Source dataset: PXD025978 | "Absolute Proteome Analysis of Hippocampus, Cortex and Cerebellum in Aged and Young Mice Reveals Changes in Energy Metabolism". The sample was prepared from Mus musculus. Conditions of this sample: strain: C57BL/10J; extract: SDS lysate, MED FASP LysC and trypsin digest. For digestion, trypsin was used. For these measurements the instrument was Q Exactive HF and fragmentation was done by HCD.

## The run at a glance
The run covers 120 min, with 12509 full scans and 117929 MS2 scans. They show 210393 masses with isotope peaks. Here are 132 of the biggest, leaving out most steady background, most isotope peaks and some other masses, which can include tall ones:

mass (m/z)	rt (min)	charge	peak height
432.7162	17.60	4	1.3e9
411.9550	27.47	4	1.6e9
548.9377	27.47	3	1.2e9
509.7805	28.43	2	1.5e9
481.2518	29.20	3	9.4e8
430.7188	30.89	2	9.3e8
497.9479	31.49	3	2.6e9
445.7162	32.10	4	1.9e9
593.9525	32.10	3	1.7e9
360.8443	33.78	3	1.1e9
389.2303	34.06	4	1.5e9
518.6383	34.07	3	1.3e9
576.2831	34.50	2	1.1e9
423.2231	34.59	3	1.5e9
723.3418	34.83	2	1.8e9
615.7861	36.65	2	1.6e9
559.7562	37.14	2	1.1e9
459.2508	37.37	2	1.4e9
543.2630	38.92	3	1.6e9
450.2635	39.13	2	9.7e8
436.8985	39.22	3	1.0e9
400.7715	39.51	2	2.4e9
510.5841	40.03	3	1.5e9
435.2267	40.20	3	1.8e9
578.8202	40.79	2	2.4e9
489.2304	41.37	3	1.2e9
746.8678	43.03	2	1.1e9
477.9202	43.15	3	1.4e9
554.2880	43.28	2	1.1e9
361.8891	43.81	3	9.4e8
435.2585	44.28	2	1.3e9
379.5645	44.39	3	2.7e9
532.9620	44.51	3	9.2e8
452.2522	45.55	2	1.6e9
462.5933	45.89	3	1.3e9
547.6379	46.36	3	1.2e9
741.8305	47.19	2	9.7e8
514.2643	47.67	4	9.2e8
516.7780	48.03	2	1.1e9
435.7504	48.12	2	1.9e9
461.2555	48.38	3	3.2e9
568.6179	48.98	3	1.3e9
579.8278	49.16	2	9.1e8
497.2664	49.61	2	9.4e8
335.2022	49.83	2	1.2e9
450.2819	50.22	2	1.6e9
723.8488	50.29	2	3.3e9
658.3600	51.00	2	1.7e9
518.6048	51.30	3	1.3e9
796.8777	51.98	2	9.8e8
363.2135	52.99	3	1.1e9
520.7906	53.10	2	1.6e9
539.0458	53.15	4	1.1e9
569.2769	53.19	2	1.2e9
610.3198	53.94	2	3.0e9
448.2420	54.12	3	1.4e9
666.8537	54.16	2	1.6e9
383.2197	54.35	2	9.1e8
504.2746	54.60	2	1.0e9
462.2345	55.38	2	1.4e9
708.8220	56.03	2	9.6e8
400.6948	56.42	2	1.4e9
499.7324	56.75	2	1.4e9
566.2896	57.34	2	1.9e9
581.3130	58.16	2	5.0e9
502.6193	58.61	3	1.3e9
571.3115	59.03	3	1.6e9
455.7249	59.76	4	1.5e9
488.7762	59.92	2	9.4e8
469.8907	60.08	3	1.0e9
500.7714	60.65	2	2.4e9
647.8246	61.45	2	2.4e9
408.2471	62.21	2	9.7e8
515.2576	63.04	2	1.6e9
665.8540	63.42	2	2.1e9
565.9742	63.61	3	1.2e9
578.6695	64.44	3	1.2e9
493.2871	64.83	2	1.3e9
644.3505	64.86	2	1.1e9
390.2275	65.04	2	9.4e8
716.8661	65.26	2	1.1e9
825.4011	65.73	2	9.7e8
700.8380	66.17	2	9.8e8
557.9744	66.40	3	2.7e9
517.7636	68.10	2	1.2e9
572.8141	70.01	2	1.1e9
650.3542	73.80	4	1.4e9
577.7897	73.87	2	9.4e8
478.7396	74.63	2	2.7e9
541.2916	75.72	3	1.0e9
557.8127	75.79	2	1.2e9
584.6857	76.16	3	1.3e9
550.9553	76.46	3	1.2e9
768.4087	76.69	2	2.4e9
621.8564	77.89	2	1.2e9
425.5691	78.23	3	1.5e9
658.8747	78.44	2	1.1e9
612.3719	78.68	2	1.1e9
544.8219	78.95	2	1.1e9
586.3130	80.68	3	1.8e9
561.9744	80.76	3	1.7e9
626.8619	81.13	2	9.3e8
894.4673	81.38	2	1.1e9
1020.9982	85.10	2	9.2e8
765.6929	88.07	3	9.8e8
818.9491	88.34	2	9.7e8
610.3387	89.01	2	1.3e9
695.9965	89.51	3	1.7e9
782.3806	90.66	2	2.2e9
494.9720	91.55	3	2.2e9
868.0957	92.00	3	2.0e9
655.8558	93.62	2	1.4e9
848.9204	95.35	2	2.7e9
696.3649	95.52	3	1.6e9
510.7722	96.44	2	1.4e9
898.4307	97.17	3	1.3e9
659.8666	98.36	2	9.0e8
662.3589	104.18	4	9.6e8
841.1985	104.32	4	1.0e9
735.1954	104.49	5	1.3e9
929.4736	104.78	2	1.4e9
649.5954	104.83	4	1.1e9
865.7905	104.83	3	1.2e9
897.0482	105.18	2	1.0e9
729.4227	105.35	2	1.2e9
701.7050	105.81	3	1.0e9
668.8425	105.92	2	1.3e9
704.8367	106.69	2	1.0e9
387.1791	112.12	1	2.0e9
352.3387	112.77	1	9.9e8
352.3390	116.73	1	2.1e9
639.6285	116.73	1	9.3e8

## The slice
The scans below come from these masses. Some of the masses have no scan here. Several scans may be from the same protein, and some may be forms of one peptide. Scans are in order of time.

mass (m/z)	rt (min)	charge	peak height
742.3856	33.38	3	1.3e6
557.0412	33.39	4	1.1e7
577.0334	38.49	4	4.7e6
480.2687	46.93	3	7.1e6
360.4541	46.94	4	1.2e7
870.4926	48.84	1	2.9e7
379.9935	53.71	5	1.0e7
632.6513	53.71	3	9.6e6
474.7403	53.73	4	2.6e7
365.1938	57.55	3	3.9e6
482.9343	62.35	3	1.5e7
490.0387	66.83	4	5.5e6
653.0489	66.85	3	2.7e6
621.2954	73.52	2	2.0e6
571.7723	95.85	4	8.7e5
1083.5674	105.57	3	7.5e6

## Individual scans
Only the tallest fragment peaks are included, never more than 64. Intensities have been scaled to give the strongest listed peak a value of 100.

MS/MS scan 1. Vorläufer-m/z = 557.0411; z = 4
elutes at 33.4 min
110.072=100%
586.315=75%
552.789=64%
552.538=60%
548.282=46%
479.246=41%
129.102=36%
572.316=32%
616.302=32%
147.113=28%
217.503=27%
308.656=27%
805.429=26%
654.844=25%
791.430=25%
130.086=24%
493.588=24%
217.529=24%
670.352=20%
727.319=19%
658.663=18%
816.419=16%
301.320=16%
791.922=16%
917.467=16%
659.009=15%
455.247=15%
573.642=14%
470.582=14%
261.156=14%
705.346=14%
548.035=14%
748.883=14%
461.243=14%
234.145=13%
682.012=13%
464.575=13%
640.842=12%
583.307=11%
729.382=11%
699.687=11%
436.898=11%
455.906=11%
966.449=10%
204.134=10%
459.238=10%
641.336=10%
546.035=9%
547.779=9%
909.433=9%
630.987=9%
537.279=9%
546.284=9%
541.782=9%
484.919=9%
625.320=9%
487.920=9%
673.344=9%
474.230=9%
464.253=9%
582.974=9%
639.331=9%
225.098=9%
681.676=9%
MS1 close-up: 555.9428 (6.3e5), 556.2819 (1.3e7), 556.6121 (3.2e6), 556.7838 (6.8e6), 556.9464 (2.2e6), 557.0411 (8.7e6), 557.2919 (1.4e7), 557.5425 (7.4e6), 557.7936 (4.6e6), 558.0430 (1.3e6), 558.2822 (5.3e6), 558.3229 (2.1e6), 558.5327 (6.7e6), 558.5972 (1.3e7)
Interpreted peaks: {"147.113": "y(1) +K", "234.145": "y(2) +S", "479.246": "y(5) +SGT", "616.302": "y(6) +H", "308.656": "y(6)++", "729.382": "y(7) +L", "816.419": "y(8) +S", "917.467": "y(9) +T", "459.238": "y(9)++", "670.352": "b(6)", "464.253": "b(8)++ +RT", "586.315": "b(10)++ +PF", "654.844": "b(11)++ +H", "436.898": "b(11)+++", "470.582": "b(12)+++ +T", "748.883": "b(13)++ +S", "805.429": "b(14)++ +L", "582.974": "b(15)+++ +H", "630.987": "b(17)+++ +SG", "129.102": "y(1)-H2O", "130.086": "y(1)-NH3", "455.247": "b(8)-H2O++", "552.538": "precursor-H2O++++", "552.789": "precursor-NH3++++", "225.098": "HS internal", "110.072": "imm(H)", "583.307": "b(15)+++ isotope"}
First choice: TRSLPDRTPFHTSLHSGTSK (very high)
From: Dematin (Dmtn, Q9WV69)

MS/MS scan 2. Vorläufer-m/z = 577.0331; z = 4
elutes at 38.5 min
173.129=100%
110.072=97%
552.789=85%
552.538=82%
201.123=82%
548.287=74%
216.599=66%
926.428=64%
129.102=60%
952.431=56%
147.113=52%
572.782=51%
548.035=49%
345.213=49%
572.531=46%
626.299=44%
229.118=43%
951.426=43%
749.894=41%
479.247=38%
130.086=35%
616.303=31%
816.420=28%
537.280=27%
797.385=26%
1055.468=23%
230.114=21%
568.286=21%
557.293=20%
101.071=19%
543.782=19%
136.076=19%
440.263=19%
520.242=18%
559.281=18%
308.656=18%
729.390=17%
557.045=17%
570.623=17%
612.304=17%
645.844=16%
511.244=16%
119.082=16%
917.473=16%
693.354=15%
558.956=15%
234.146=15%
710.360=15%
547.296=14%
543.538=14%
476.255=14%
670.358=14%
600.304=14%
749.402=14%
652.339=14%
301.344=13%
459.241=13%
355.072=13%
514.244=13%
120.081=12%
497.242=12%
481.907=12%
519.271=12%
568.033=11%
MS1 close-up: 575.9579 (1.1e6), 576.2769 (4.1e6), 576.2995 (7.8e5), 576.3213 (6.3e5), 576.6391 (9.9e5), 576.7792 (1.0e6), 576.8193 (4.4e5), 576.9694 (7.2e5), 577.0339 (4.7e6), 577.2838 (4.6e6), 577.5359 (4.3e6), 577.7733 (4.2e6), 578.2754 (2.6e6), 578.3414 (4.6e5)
Relative to scan 1, this peptide measures about 79.97 Da heavier. The peaks in common include scan 1's y(2), y(5), y(6), y(6)++, y(7), y(8), y(9) and y(9)++. Shifted by that mass, divided by the ion's charge: that scan's b(10)++ to 626.299, b(12)+++ to 497.242.
Interpreted peaks: {"147.113": "y(1) +K", "234.146": "y(2) +S", "479.247": "y(5) +SGT", "616.303": "y(6) +H", "308.656": "y(6)++", "729.390": "y(7) +L", "816.420": "y(8) +S", "917.473": "y(9) +T", "459.241": "y(9)++", "519.271": "y(14)+++", "626.299": "b(10)++", "497.242": "b(12)+++ +HT", "129.102": "y(1)-H2O", "130.086": "y(1)-NH3", "440.263": "b(4)-H3PO4", "652.339": "b(6)-H3PO4", "645.844": "b(11)-H3PO4++", "552.538": "precursor-H3PO4++++", "572.531": "precursor-H2O++++", "572.782": "precursor-NH3++++", "110.072": "imm(H)", "120.081": "imm(F)", "552.789": "precursor-H3PO4++++ isotope"}
First choice: T[Phospho]RSLPDRTPFHTSLHSGTSK (low); TRS[Phospho]LPDRTPFHTSLHSGTSK (very low); TRSLPDRT[Phospho]PFHTSLHSGTSK (very low)
From: Dematin (Dmtn, Q9WV69)

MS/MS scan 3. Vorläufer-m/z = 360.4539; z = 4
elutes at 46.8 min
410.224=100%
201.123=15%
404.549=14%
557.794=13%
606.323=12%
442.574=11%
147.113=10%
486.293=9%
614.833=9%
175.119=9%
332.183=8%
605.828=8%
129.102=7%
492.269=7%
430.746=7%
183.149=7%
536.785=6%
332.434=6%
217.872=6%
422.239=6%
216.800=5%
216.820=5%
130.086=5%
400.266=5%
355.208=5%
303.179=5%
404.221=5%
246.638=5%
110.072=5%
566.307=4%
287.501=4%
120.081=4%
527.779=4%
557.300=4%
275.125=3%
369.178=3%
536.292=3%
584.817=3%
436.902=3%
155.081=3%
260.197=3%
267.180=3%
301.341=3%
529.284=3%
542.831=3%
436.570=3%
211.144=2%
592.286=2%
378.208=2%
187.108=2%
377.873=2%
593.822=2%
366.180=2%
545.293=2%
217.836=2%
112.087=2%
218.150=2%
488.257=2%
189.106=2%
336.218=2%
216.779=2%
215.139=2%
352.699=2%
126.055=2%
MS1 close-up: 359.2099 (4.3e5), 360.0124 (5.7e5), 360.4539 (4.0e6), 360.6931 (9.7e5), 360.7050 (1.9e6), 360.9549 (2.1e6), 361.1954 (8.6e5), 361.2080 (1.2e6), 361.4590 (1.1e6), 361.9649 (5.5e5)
Interpreted peaks: {"175.119": "y(1) +R", "352.699": "y(5)++", "430.746": "y(6)++ +R", "287.501": "y(6)+++", "488.257": "y(7)++ +D", "566.307": "y(9)++ +GV", "377.873": "y(9)+++", "614.833": "y(10)++ +P", "410.224": "y(10)+++", "442.574": "y(11)+++ +P", "332.183": "y(11)++++", "211.144": "b(2) +LP", "529.284": "y(8)-NH3++", "557.300": "y(9)-H2O++", "557.794": "y(9)-NH3++", "605.828": "y(10)-H2O++", "606.323": "y(10)-NH3++", "183.149": "a(2)", "155.081": "PG internal", "369.178": "PGVD internal", "112.087": "imm(R-NH3)", "332.434": "y(11)++++ isotope", "378.208": "y(9)+++ isotope"}
First choice: LPPGVDRMRLER (very high)
From: Dematin (Dmtn, Q9WV69)

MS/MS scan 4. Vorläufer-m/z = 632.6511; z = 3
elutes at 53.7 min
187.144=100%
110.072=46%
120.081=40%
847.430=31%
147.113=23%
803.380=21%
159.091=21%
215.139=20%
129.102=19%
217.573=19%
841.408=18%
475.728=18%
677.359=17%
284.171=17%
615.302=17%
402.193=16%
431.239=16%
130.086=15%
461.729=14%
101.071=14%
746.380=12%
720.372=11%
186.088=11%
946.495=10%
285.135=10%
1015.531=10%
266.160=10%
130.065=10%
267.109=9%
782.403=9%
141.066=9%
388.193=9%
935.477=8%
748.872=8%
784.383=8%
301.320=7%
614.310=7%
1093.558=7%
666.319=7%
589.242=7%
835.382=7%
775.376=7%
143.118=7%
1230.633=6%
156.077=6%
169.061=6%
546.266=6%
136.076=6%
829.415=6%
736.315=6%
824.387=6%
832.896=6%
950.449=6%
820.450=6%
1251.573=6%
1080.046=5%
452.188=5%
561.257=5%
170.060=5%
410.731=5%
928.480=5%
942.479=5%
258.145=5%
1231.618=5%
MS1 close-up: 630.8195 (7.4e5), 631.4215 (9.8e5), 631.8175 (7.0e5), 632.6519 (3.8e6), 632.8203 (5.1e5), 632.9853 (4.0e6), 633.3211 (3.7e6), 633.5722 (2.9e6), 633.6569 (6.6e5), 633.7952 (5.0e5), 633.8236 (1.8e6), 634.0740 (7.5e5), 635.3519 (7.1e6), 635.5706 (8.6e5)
Interpreted peaks: {"147.113": "y(1) +K", "284.171": "y(2) +H", "431.239": "y(3) +F", "546.266": "y(4) +D", "746.380": "y(6) +SL", "847.430": "y(7) +T", "946.495": "y(8) +V", "1093.558": "y(9) +F", "1230.633": "y(10) +H", "748.872": "y(12)++ +HE", "784.383": "y(13)++ +A", "841.408": "y(14)++ +N", "215.139": "b(2) +TL", "666.319": "b(6)", "803.380": "b(7) +H", "402.193": "b(7)++", "950.449": "b(8) +F", "475.728": "b(8)++", "129.102": "y(1)-H2O", "130.086": "y(1)-NH3", "266.160": "y(2)-H2O", "829.415": "y(7)-H2O", "928.480": "y(8)-H2O", "775.376": "y(13)-H2O++", "832.896": "y(14)-NH3++", "187.144": "a(2)", "186.088": "NA internal", "267.109": "HE internal", "285.135": "HF internal", "452.188": "NAHE internal", "110.072": "imm(H)", "120.081": "imm(F)"}
First choice: TLNAHEHFVTSLDFHK (very high)
From: Platelet-activating factor acetylhydrolase IB subunit beta (Pafah1b1, P63005)

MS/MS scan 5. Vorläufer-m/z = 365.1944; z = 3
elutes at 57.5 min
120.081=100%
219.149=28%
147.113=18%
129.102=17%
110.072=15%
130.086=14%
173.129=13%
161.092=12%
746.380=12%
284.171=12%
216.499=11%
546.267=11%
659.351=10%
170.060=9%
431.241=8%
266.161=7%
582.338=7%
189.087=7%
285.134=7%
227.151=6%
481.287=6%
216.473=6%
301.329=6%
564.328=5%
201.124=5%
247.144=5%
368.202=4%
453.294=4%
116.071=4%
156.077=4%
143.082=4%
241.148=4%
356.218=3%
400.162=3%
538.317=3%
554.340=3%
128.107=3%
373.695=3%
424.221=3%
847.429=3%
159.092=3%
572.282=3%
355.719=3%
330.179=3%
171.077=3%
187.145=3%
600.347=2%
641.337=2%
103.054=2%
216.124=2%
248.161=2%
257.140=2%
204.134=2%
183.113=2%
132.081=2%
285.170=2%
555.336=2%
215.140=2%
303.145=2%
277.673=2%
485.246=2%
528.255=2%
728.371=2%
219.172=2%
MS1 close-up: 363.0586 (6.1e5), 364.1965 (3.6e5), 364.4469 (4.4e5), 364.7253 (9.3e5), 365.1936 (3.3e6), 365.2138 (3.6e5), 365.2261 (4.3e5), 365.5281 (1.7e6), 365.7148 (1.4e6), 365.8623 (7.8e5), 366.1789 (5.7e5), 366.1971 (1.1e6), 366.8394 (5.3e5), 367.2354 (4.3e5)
Against scan 4, the neutral mass is about 802.37 Da lighter. Recurring here: that scan's y(1), y(2), y(3), y(4), y(6) and y(7).
Interpreted peaks: {"147.113": "y(1) +K", "284.171": "y(2) +H", "431.241": "y(3) +F", "216.124": "y(3)++", "546.267": "y(4) +D", "659.351": "y(5) +L", "330.179": "y(5)++", "746.380": "y(6) +S", "373.695": "y(6)++", "847.429": "y(7) +T", "424.221": "y(7)++", "247.144": "b(2) +FV", "129.102": "y(1)-H2O", "130.086": "y(1)-NH3", "266.161": "y(2)-H2O", "528.255": "y(4)-H2O", "641.337": "y(5)-H2O", "728.371": "y(6)-H2O", "219.149": "a(2)", "161.092": "TS-CO internal", "171.077": "TS-H2O internal", "173.129": "VT-CO internal", "183.113": "VT-H2O internal", "189.087": "TS internal", "201.124": "VT internal", "257.140": "FH-CO internal", "285.134": "FH internal", "400.162": "DFH internal", "110.072": "imm(H)", "120.081": "imm(F)"}
First choice: FVTSLDFHK (very high)
From: Platelet-activating factor acetylhydrolase IB subunit beta (Pafah1b1, P63005)

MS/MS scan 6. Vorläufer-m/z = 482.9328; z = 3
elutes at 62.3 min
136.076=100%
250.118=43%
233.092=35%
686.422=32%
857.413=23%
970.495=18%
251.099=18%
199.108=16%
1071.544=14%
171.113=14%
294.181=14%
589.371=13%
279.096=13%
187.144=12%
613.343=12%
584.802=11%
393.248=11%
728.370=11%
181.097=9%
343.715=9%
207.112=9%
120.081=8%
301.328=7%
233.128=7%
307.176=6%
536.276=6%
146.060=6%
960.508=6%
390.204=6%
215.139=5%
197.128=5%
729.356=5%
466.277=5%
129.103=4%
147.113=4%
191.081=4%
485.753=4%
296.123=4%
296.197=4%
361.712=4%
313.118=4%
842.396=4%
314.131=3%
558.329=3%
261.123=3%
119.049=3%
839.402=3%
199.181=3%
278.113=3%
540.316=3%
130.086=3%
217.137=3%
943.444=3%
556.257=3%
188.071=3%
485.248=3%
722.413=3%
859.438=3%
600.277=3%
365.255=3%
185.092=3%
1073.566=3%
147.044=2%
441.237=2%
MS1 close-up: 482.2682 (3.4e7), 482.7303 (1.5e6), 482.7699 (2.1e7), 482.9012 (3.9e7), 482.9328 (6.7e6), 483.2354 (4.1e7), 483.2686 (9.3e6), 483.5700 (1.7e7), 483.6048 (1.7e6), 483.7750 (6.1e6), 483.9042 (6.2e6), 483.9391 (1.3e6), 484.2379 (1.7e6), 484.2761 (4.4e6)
Interpreted peaks: none made
First choice: unidentified
Several fragments fit a peptide of similar m/z: YDPTIEDFYRK [z=3] - y(1) 147.113, b(2) 279.096, y(3) 466.277, y(4) 613.343, y(5) 728.370, y(6) 857.413, y(7) 970.495, y(8) 1071.544

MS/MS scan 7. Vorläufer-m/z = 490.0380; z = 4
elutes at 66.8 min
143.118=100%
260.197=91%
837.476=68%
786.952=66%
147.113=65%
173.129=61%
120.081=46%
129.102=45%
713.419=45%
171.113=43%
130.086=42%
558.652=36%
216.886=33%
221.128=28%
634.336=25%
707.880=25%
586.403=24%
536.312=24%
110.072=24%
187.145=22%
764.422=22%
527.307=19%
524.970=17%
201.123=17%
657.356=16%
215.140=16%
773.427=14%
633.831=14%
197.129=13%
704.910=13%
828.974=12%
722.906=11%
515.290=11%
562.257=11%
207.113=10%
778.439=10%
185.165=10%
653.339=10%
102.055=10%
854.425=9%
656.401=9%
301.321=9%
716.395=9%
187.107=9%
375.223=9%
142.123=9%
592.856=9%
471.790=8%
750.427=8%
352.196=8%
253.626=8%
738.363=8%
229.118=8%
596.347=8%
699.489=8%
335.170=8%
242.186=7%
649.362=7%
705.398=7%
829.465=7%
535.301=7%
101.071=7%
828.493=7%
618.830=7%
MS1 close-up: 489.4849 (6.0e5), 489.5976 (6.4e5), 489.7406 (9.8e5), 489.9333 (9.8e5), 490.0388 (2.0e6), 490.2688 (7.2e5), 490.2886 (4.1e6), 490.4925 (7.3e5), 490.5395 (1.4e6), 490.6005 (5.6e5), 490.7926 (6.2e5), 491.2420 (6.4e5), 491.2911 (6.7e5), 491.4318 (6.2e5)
Interpreted peaks: {"147.113": "y(1) +K", "260.197": "y(2) +L", "656.401": "y(12)++", "713.419": "y(13)++ +N", "786.952": "y(14)++ +F", "524.970": "y(14)+++", "837.476": "y(15)++ +T", "558.652": "y(15)+++", "596.347": "y(16)+++ +I", "171.113": "b(2) +AV", "129.102": "y(1)-H2O", "130.086": "y(1)-NH3", "242.186": "y(2)-H2O", "704.910": "y(13)-NH3++", "778.439": "y(14)-NH3++", "143.118": "a(2)", "187.145": "IT-CO internal", "197.129": "IT-H2O internal", "201.123": "VE-CO internal", "215.140": "IT internal", "229.118": "VE internal", "101.071": "imm(Q)", "102.055": "imm(E)", "120.081": "imm(F)"}
First choice: AVITFNQGLRGGRVVELK (high)
From: Acetyl-coenzyme A synthetase 2-like, mitochondrial (Acss1, Q99NB1)

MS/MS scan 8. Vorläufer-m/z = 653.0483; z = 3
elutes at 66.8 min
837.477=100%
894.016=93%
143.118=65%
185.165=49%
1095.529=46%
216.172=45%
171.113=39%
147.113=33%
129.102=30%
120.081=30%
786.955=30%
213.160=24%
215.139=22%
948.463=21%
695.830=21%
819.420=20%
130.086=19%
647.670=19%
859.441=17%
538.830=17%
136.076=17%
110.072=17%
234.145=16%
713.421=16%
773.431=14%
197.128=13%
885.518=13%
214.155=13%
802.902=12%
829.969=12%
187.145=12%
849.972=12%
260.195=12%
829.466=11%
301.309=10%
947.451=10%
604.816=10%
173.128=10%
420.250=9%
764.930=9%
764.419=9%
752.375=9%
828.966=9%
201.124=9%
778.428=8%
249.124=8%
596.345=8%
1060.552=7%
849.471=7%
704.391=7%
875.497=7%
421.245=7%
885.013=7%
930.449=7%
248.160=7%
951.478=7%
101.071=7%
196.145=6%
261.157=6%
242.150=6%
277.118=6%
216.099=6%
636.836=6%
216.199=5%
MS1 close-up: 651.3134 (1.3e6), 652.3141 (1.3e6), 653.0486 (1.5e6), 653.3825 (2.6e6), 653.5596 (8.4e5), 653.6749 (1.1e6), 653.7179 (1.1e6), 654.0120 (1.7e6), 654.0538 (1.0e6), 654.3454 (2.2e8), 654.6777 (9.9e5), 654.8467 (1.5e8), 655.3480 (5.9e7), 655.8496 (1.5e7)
The same neutral mass as scan 7, at another charge and at about the same time. Shared peaks include scan 7's b(2), y(1), y(2), y(13)++, y(14)++, y(15)++ and y(16)+++.
Interpreted peaks: {"147.113": "y(1) +K", "260.195": "y(2) +L", "713.421": "y(13)++", "786.955": "y(14)++ +F", "837.477": "y(15)++ +T", "894.016": "y(16)++ +I", "596.345": "y(16)+++", "171.113": "b(2) +AV", "849.471": "b(16)++", "129.102": "y(1)-H2O", "130.086": "y(1)-NH3", "778.428": "y(14)-NH3++", "828.966": "y(15)-NH3++", "885.013": "y(16)-H2O++", "885.518": "y(16)-NH3++", "143.118": "a(2)", "185.165": "VI-CO internal", "187.145": "IT-CO internal", "197.128": "IT-H2O internal", "213.160": "VI internal", "215.139": "IT internal", "249.124": "TF internal", "101.071": "imm(Q)", "120.081": "imm(F)", "829.466": "y(15)-NH3++ isotope", "829.969": "y(15)-NH3++ 2nd isotope", "849.972": "b(16)++ isotope"}
First choice: AVITFNQGLRGGRVVELK (high)
From: Acetyl-coenzyme A synthetase 2-like, mitochondrial (Acss1, Q99NB1)

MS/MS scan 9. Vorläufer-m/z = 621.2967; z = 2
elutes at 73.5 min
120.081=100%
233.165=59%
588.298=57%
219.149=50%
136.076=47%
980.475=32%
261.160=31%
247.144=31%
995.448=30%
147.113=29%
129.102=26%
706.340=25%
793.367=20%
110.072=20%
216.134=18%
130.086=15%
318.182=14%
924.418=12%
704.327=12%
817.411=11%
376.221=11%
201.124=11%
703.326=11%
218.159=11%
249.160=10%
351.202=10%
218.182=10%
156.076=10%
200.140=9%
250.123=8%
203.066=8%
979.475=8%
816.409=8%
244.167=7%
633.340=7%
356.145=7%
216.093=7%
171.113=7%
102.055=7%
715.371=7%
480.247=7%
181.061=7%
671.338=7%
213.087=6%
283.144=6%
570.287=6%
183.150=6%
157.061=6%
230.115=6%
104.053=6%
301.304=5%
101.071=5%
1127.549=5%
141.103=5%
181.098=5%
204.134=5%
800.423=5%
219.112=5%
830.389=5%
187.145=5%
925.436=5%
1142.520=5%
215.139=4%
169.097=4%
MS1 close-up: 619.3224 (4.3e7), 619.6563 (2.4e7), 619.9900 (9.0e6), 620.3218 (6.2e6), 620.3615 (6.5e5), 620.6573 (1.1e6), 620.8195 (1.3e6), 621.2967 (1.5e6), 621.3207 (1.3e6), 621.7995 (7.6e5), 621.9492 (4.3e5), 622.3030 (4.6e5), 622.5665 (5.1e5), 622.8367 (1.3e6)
Interpreted peaks: {"147.113": "y(1) +K", "204.134": "y(2) +G", "351.202": "y(3) +F", "480.247": "y(4) +E", "706.340": "y(6) +PE", "793.367": "y(7) +S", "924.418": "y(8) +M", "995.448": "y(9) +A", "1142.520": "y(10) +F", "247.144": "b(2) +VF", "318.182": "b(3) +A", "129.102": "y(1)-H2O", "130.086": "y(1)-NH3", "219.149": "a(2)", "356.145": "PEE internal", "102.055": "imm(E)", "104.053": "imm(M)", "120.081": "imm(F)"}
First choice: VFAMSPEEFGK (very high)
From: Dematin (Dmtn, Q9WV69)
Another precursor seems to contribute: LFYLDPDTQK [z=2] - b(2) 261.160, y(3) 376.221, y(5) 588.298, y(6) 703.326, y(7) 816.409, y(8) 979.475

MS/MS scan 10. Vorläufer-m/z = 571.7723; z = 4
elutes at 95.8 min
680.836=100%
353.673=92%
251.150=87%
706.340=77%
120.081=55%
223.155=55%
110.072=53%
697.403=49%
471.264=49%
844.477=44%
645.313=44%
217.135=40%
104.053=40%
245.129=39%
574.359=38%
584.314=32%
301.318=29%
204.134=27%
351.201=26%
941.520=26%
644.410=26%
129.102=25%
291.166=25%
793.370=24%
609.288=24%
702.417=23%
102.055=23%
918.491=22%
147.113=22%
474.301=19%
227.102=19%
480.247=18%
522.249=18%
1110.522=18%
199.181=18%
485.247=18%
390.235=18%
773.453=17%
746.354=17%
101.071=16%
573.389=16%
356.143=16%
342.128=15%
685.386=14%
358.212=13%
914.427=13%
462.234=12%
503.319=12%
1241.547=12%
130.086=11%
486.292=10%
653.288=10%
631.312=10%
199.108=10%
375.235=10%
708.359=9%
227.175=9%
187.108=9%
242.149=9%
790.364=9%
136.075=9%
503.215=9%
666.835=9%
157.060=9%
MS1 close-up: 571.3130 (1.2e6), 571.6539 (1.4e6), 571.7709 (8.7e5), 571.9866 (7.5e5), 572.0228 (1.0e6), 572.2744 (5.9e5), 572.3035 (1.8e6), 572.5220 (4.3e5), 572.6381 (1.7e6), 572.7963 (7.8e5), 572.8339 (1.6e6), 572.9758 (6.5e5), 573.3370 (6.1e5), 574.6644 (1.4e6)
Compared with scan 9, this peptide measures about 1042.48 Da heavier. Recurring here: that scan's y(1), y(2), y(3), y(4), y(6) and y(7).
Interpreted peaks: {"147.113": "y(1) +K", "204.134": "y(2) +G", "351.201": "y(3) +F", "480.247": "y(4) +E", "609.288": "y(5) +E", "706.340": "y(6) +P", "353.673": "y(6)++", "793.370": "y(7) +S", "251.150": "b(2) +HL", "653.288": "b(6)", "522.249": "b(9)++ +FSR", "645.313": "b(11)++ +VF", "680.836": "b(12)++ +A", "746.354": "b(13)++ +M", "129.102": "y(1)-H2O", "130.086": "y(1)-NH3", "187.108": "y(2)-NH3", "462.234": "y(4)-H2O", "223.155": "a(2)", "199.108": "PE-CO internal", "227.102": "PE internal", "356.143": "PEE internal", "503.215": "PEEF internal", "102.055": "imm(E)", "104.053": "imm(M)", "110.072": "imm(H)", "120.081": "imm(F)"}
First choice: HLSAEDFSRVFAMSPEEFGK (very high)
From: Dematin (Dmtn, Q9WV69)

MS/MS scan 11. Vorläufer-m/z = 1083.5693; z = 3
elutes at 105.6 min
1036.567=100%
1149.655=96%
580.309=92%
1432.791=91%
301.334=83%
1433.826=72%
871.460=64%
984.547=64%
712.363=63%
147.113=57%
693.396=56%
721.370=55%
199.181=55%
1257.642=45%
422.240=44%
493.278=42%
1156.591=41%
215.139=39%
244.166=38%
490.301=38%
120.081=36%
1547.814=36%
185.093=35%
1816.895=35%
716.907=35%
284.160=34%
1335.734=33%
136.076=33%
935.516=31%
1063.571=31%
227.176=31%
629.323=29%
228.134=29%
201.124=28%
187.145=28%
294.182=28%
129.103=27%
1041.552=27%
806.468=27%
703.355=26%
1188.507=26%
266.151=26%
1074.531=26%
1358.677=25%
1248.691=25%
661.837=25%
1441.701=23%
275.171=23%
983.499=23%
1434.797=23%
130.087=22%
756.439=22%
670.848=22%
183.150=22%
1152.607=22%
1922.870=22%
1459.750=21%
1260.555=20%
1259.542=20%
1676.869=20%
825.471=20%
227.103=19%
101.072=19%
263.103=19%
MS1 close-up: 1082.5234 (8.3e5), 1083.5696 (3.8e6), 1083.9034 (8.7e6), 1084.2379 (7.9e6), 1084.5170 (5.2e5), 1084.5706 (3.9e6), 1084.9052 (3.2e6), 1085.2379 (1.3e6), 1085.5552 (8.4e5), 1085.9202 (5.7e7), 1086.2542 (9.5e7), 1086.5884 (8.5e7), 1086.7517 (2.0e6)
Interpreted peaks: {"147.113": "y(1) +K", "275.171": "y(2) +Q", "422.240": "y(3) +F", "493.278": "y(4) +A", "580.309": "y(5) +S", "693.396": "y(6) +L", "806.468": "y(7) +I", "935.516": "y(8) +E", "1036.567": "y(9) +T", "1149.655": "y(10) +I", "1335.734": "y(12) +SV", "1432.791": "y(13) +P", "716.907": "y(13)++", "1547.814": "y(14) +D", "1676.869": "y(15) +E", "227.176": "b(2) +II", "756.439": "b(7)", "871.460": "b(8) +D", "984.547": "b(9) +L", "1041.552": "b(10) +G", "1156.591": "b(11) +D", "1257.642": "b(12) +T", "629.323": "b(12)++", "1358.677": "b(13) +T", "1459.750": "b(14) +T", "1816.895": "b(17) +LED", "129.103": "y(1)-H2O", "130.087": "y(1)-NH3", "670.848": "b(13)-H2O++", "1441.701": "b(14)-H2O", "721.370": "b(14)-H2O++", "199.181": "a(2)", "185.093": "PS internal", "187.145": "IT-CO internal", "201.124": "LS internal", "215.139": "IT internal", "266.151": "PSV-H2O internal", "284.160": "PSV internal", "101.072": "imm(Q)", "120.081": "imm(F)"}
First choice: IITSRGQDLGDTTTLEDPSVITEILSAFQK (very high)
From: Acetyl-coenzyme A synthetase 2-like, mitochondrial (Acss1, Q99NB1)

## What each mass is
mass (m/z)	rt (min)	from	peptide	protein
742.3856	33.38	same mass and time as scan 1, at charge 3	TRSLPDRTPFHTSLHSGTSK	Dmtn
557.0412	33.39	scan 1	TRSLPDRTPFHTSLHSGTSK	Dmtn
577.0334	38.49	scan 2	T[Phospho]RSLPDRTPFHTSLHSGTSK (site uncertain)	Dmtn
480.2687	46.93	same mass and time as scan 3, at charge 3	LPPGVDRMRLER	Dmtn
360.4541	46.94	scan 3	LPPGVDRMRLER	Dmtn
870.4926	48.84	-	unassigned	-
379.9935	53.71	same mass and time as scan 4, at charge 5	TLNAHEHFVTSLDFHK	Pafah1b1
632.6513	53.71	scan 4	TLNAHEHFVTSLDFHK	Pafah1b1
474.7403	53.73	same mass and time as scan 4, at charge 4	TLNAHEHFVTSLDFHK	Pafah1b1
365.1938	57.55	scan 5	FVTSLDFHK	Pafah1b1
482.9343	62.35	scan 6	unassigned	-
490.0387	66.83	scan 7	AVITFNQGLRGGRVVELK	Acss1
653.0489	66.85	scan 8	AVITFNQGLRGGRVVELK	Acss1
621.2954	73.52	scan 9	VFAMSPEEFGK	Dmtn
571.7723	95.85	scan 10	HLSAEDFSRVFAMSPEEFGK	Dmtn
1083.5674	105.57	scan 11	IITSRGQDLGDTTTLEDPSVITEILSAFQK	Acss1

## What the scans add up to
- Scans 1, 2, 3, 9 and 10: 4 peptides of Dematin (Dmtn, Q9WV69). These scans cover residues 267-286 and 358-389 of its 405 residues.
- Scans 4 and 5: 2 peptides of Platelet-activating factor acetylhydrolase IB subunit beta (Pafah1b1, P63005). These scans cover residues 375-390 of its 410 residues.
- Scans 7, 8 and 11: 2 peptides of Acetyl-coenzyme A synthetase 2-like, mitochondrial (Acss1, Q99NB1). These scans cover residues 208-225 and 644-673 of its 682 residues.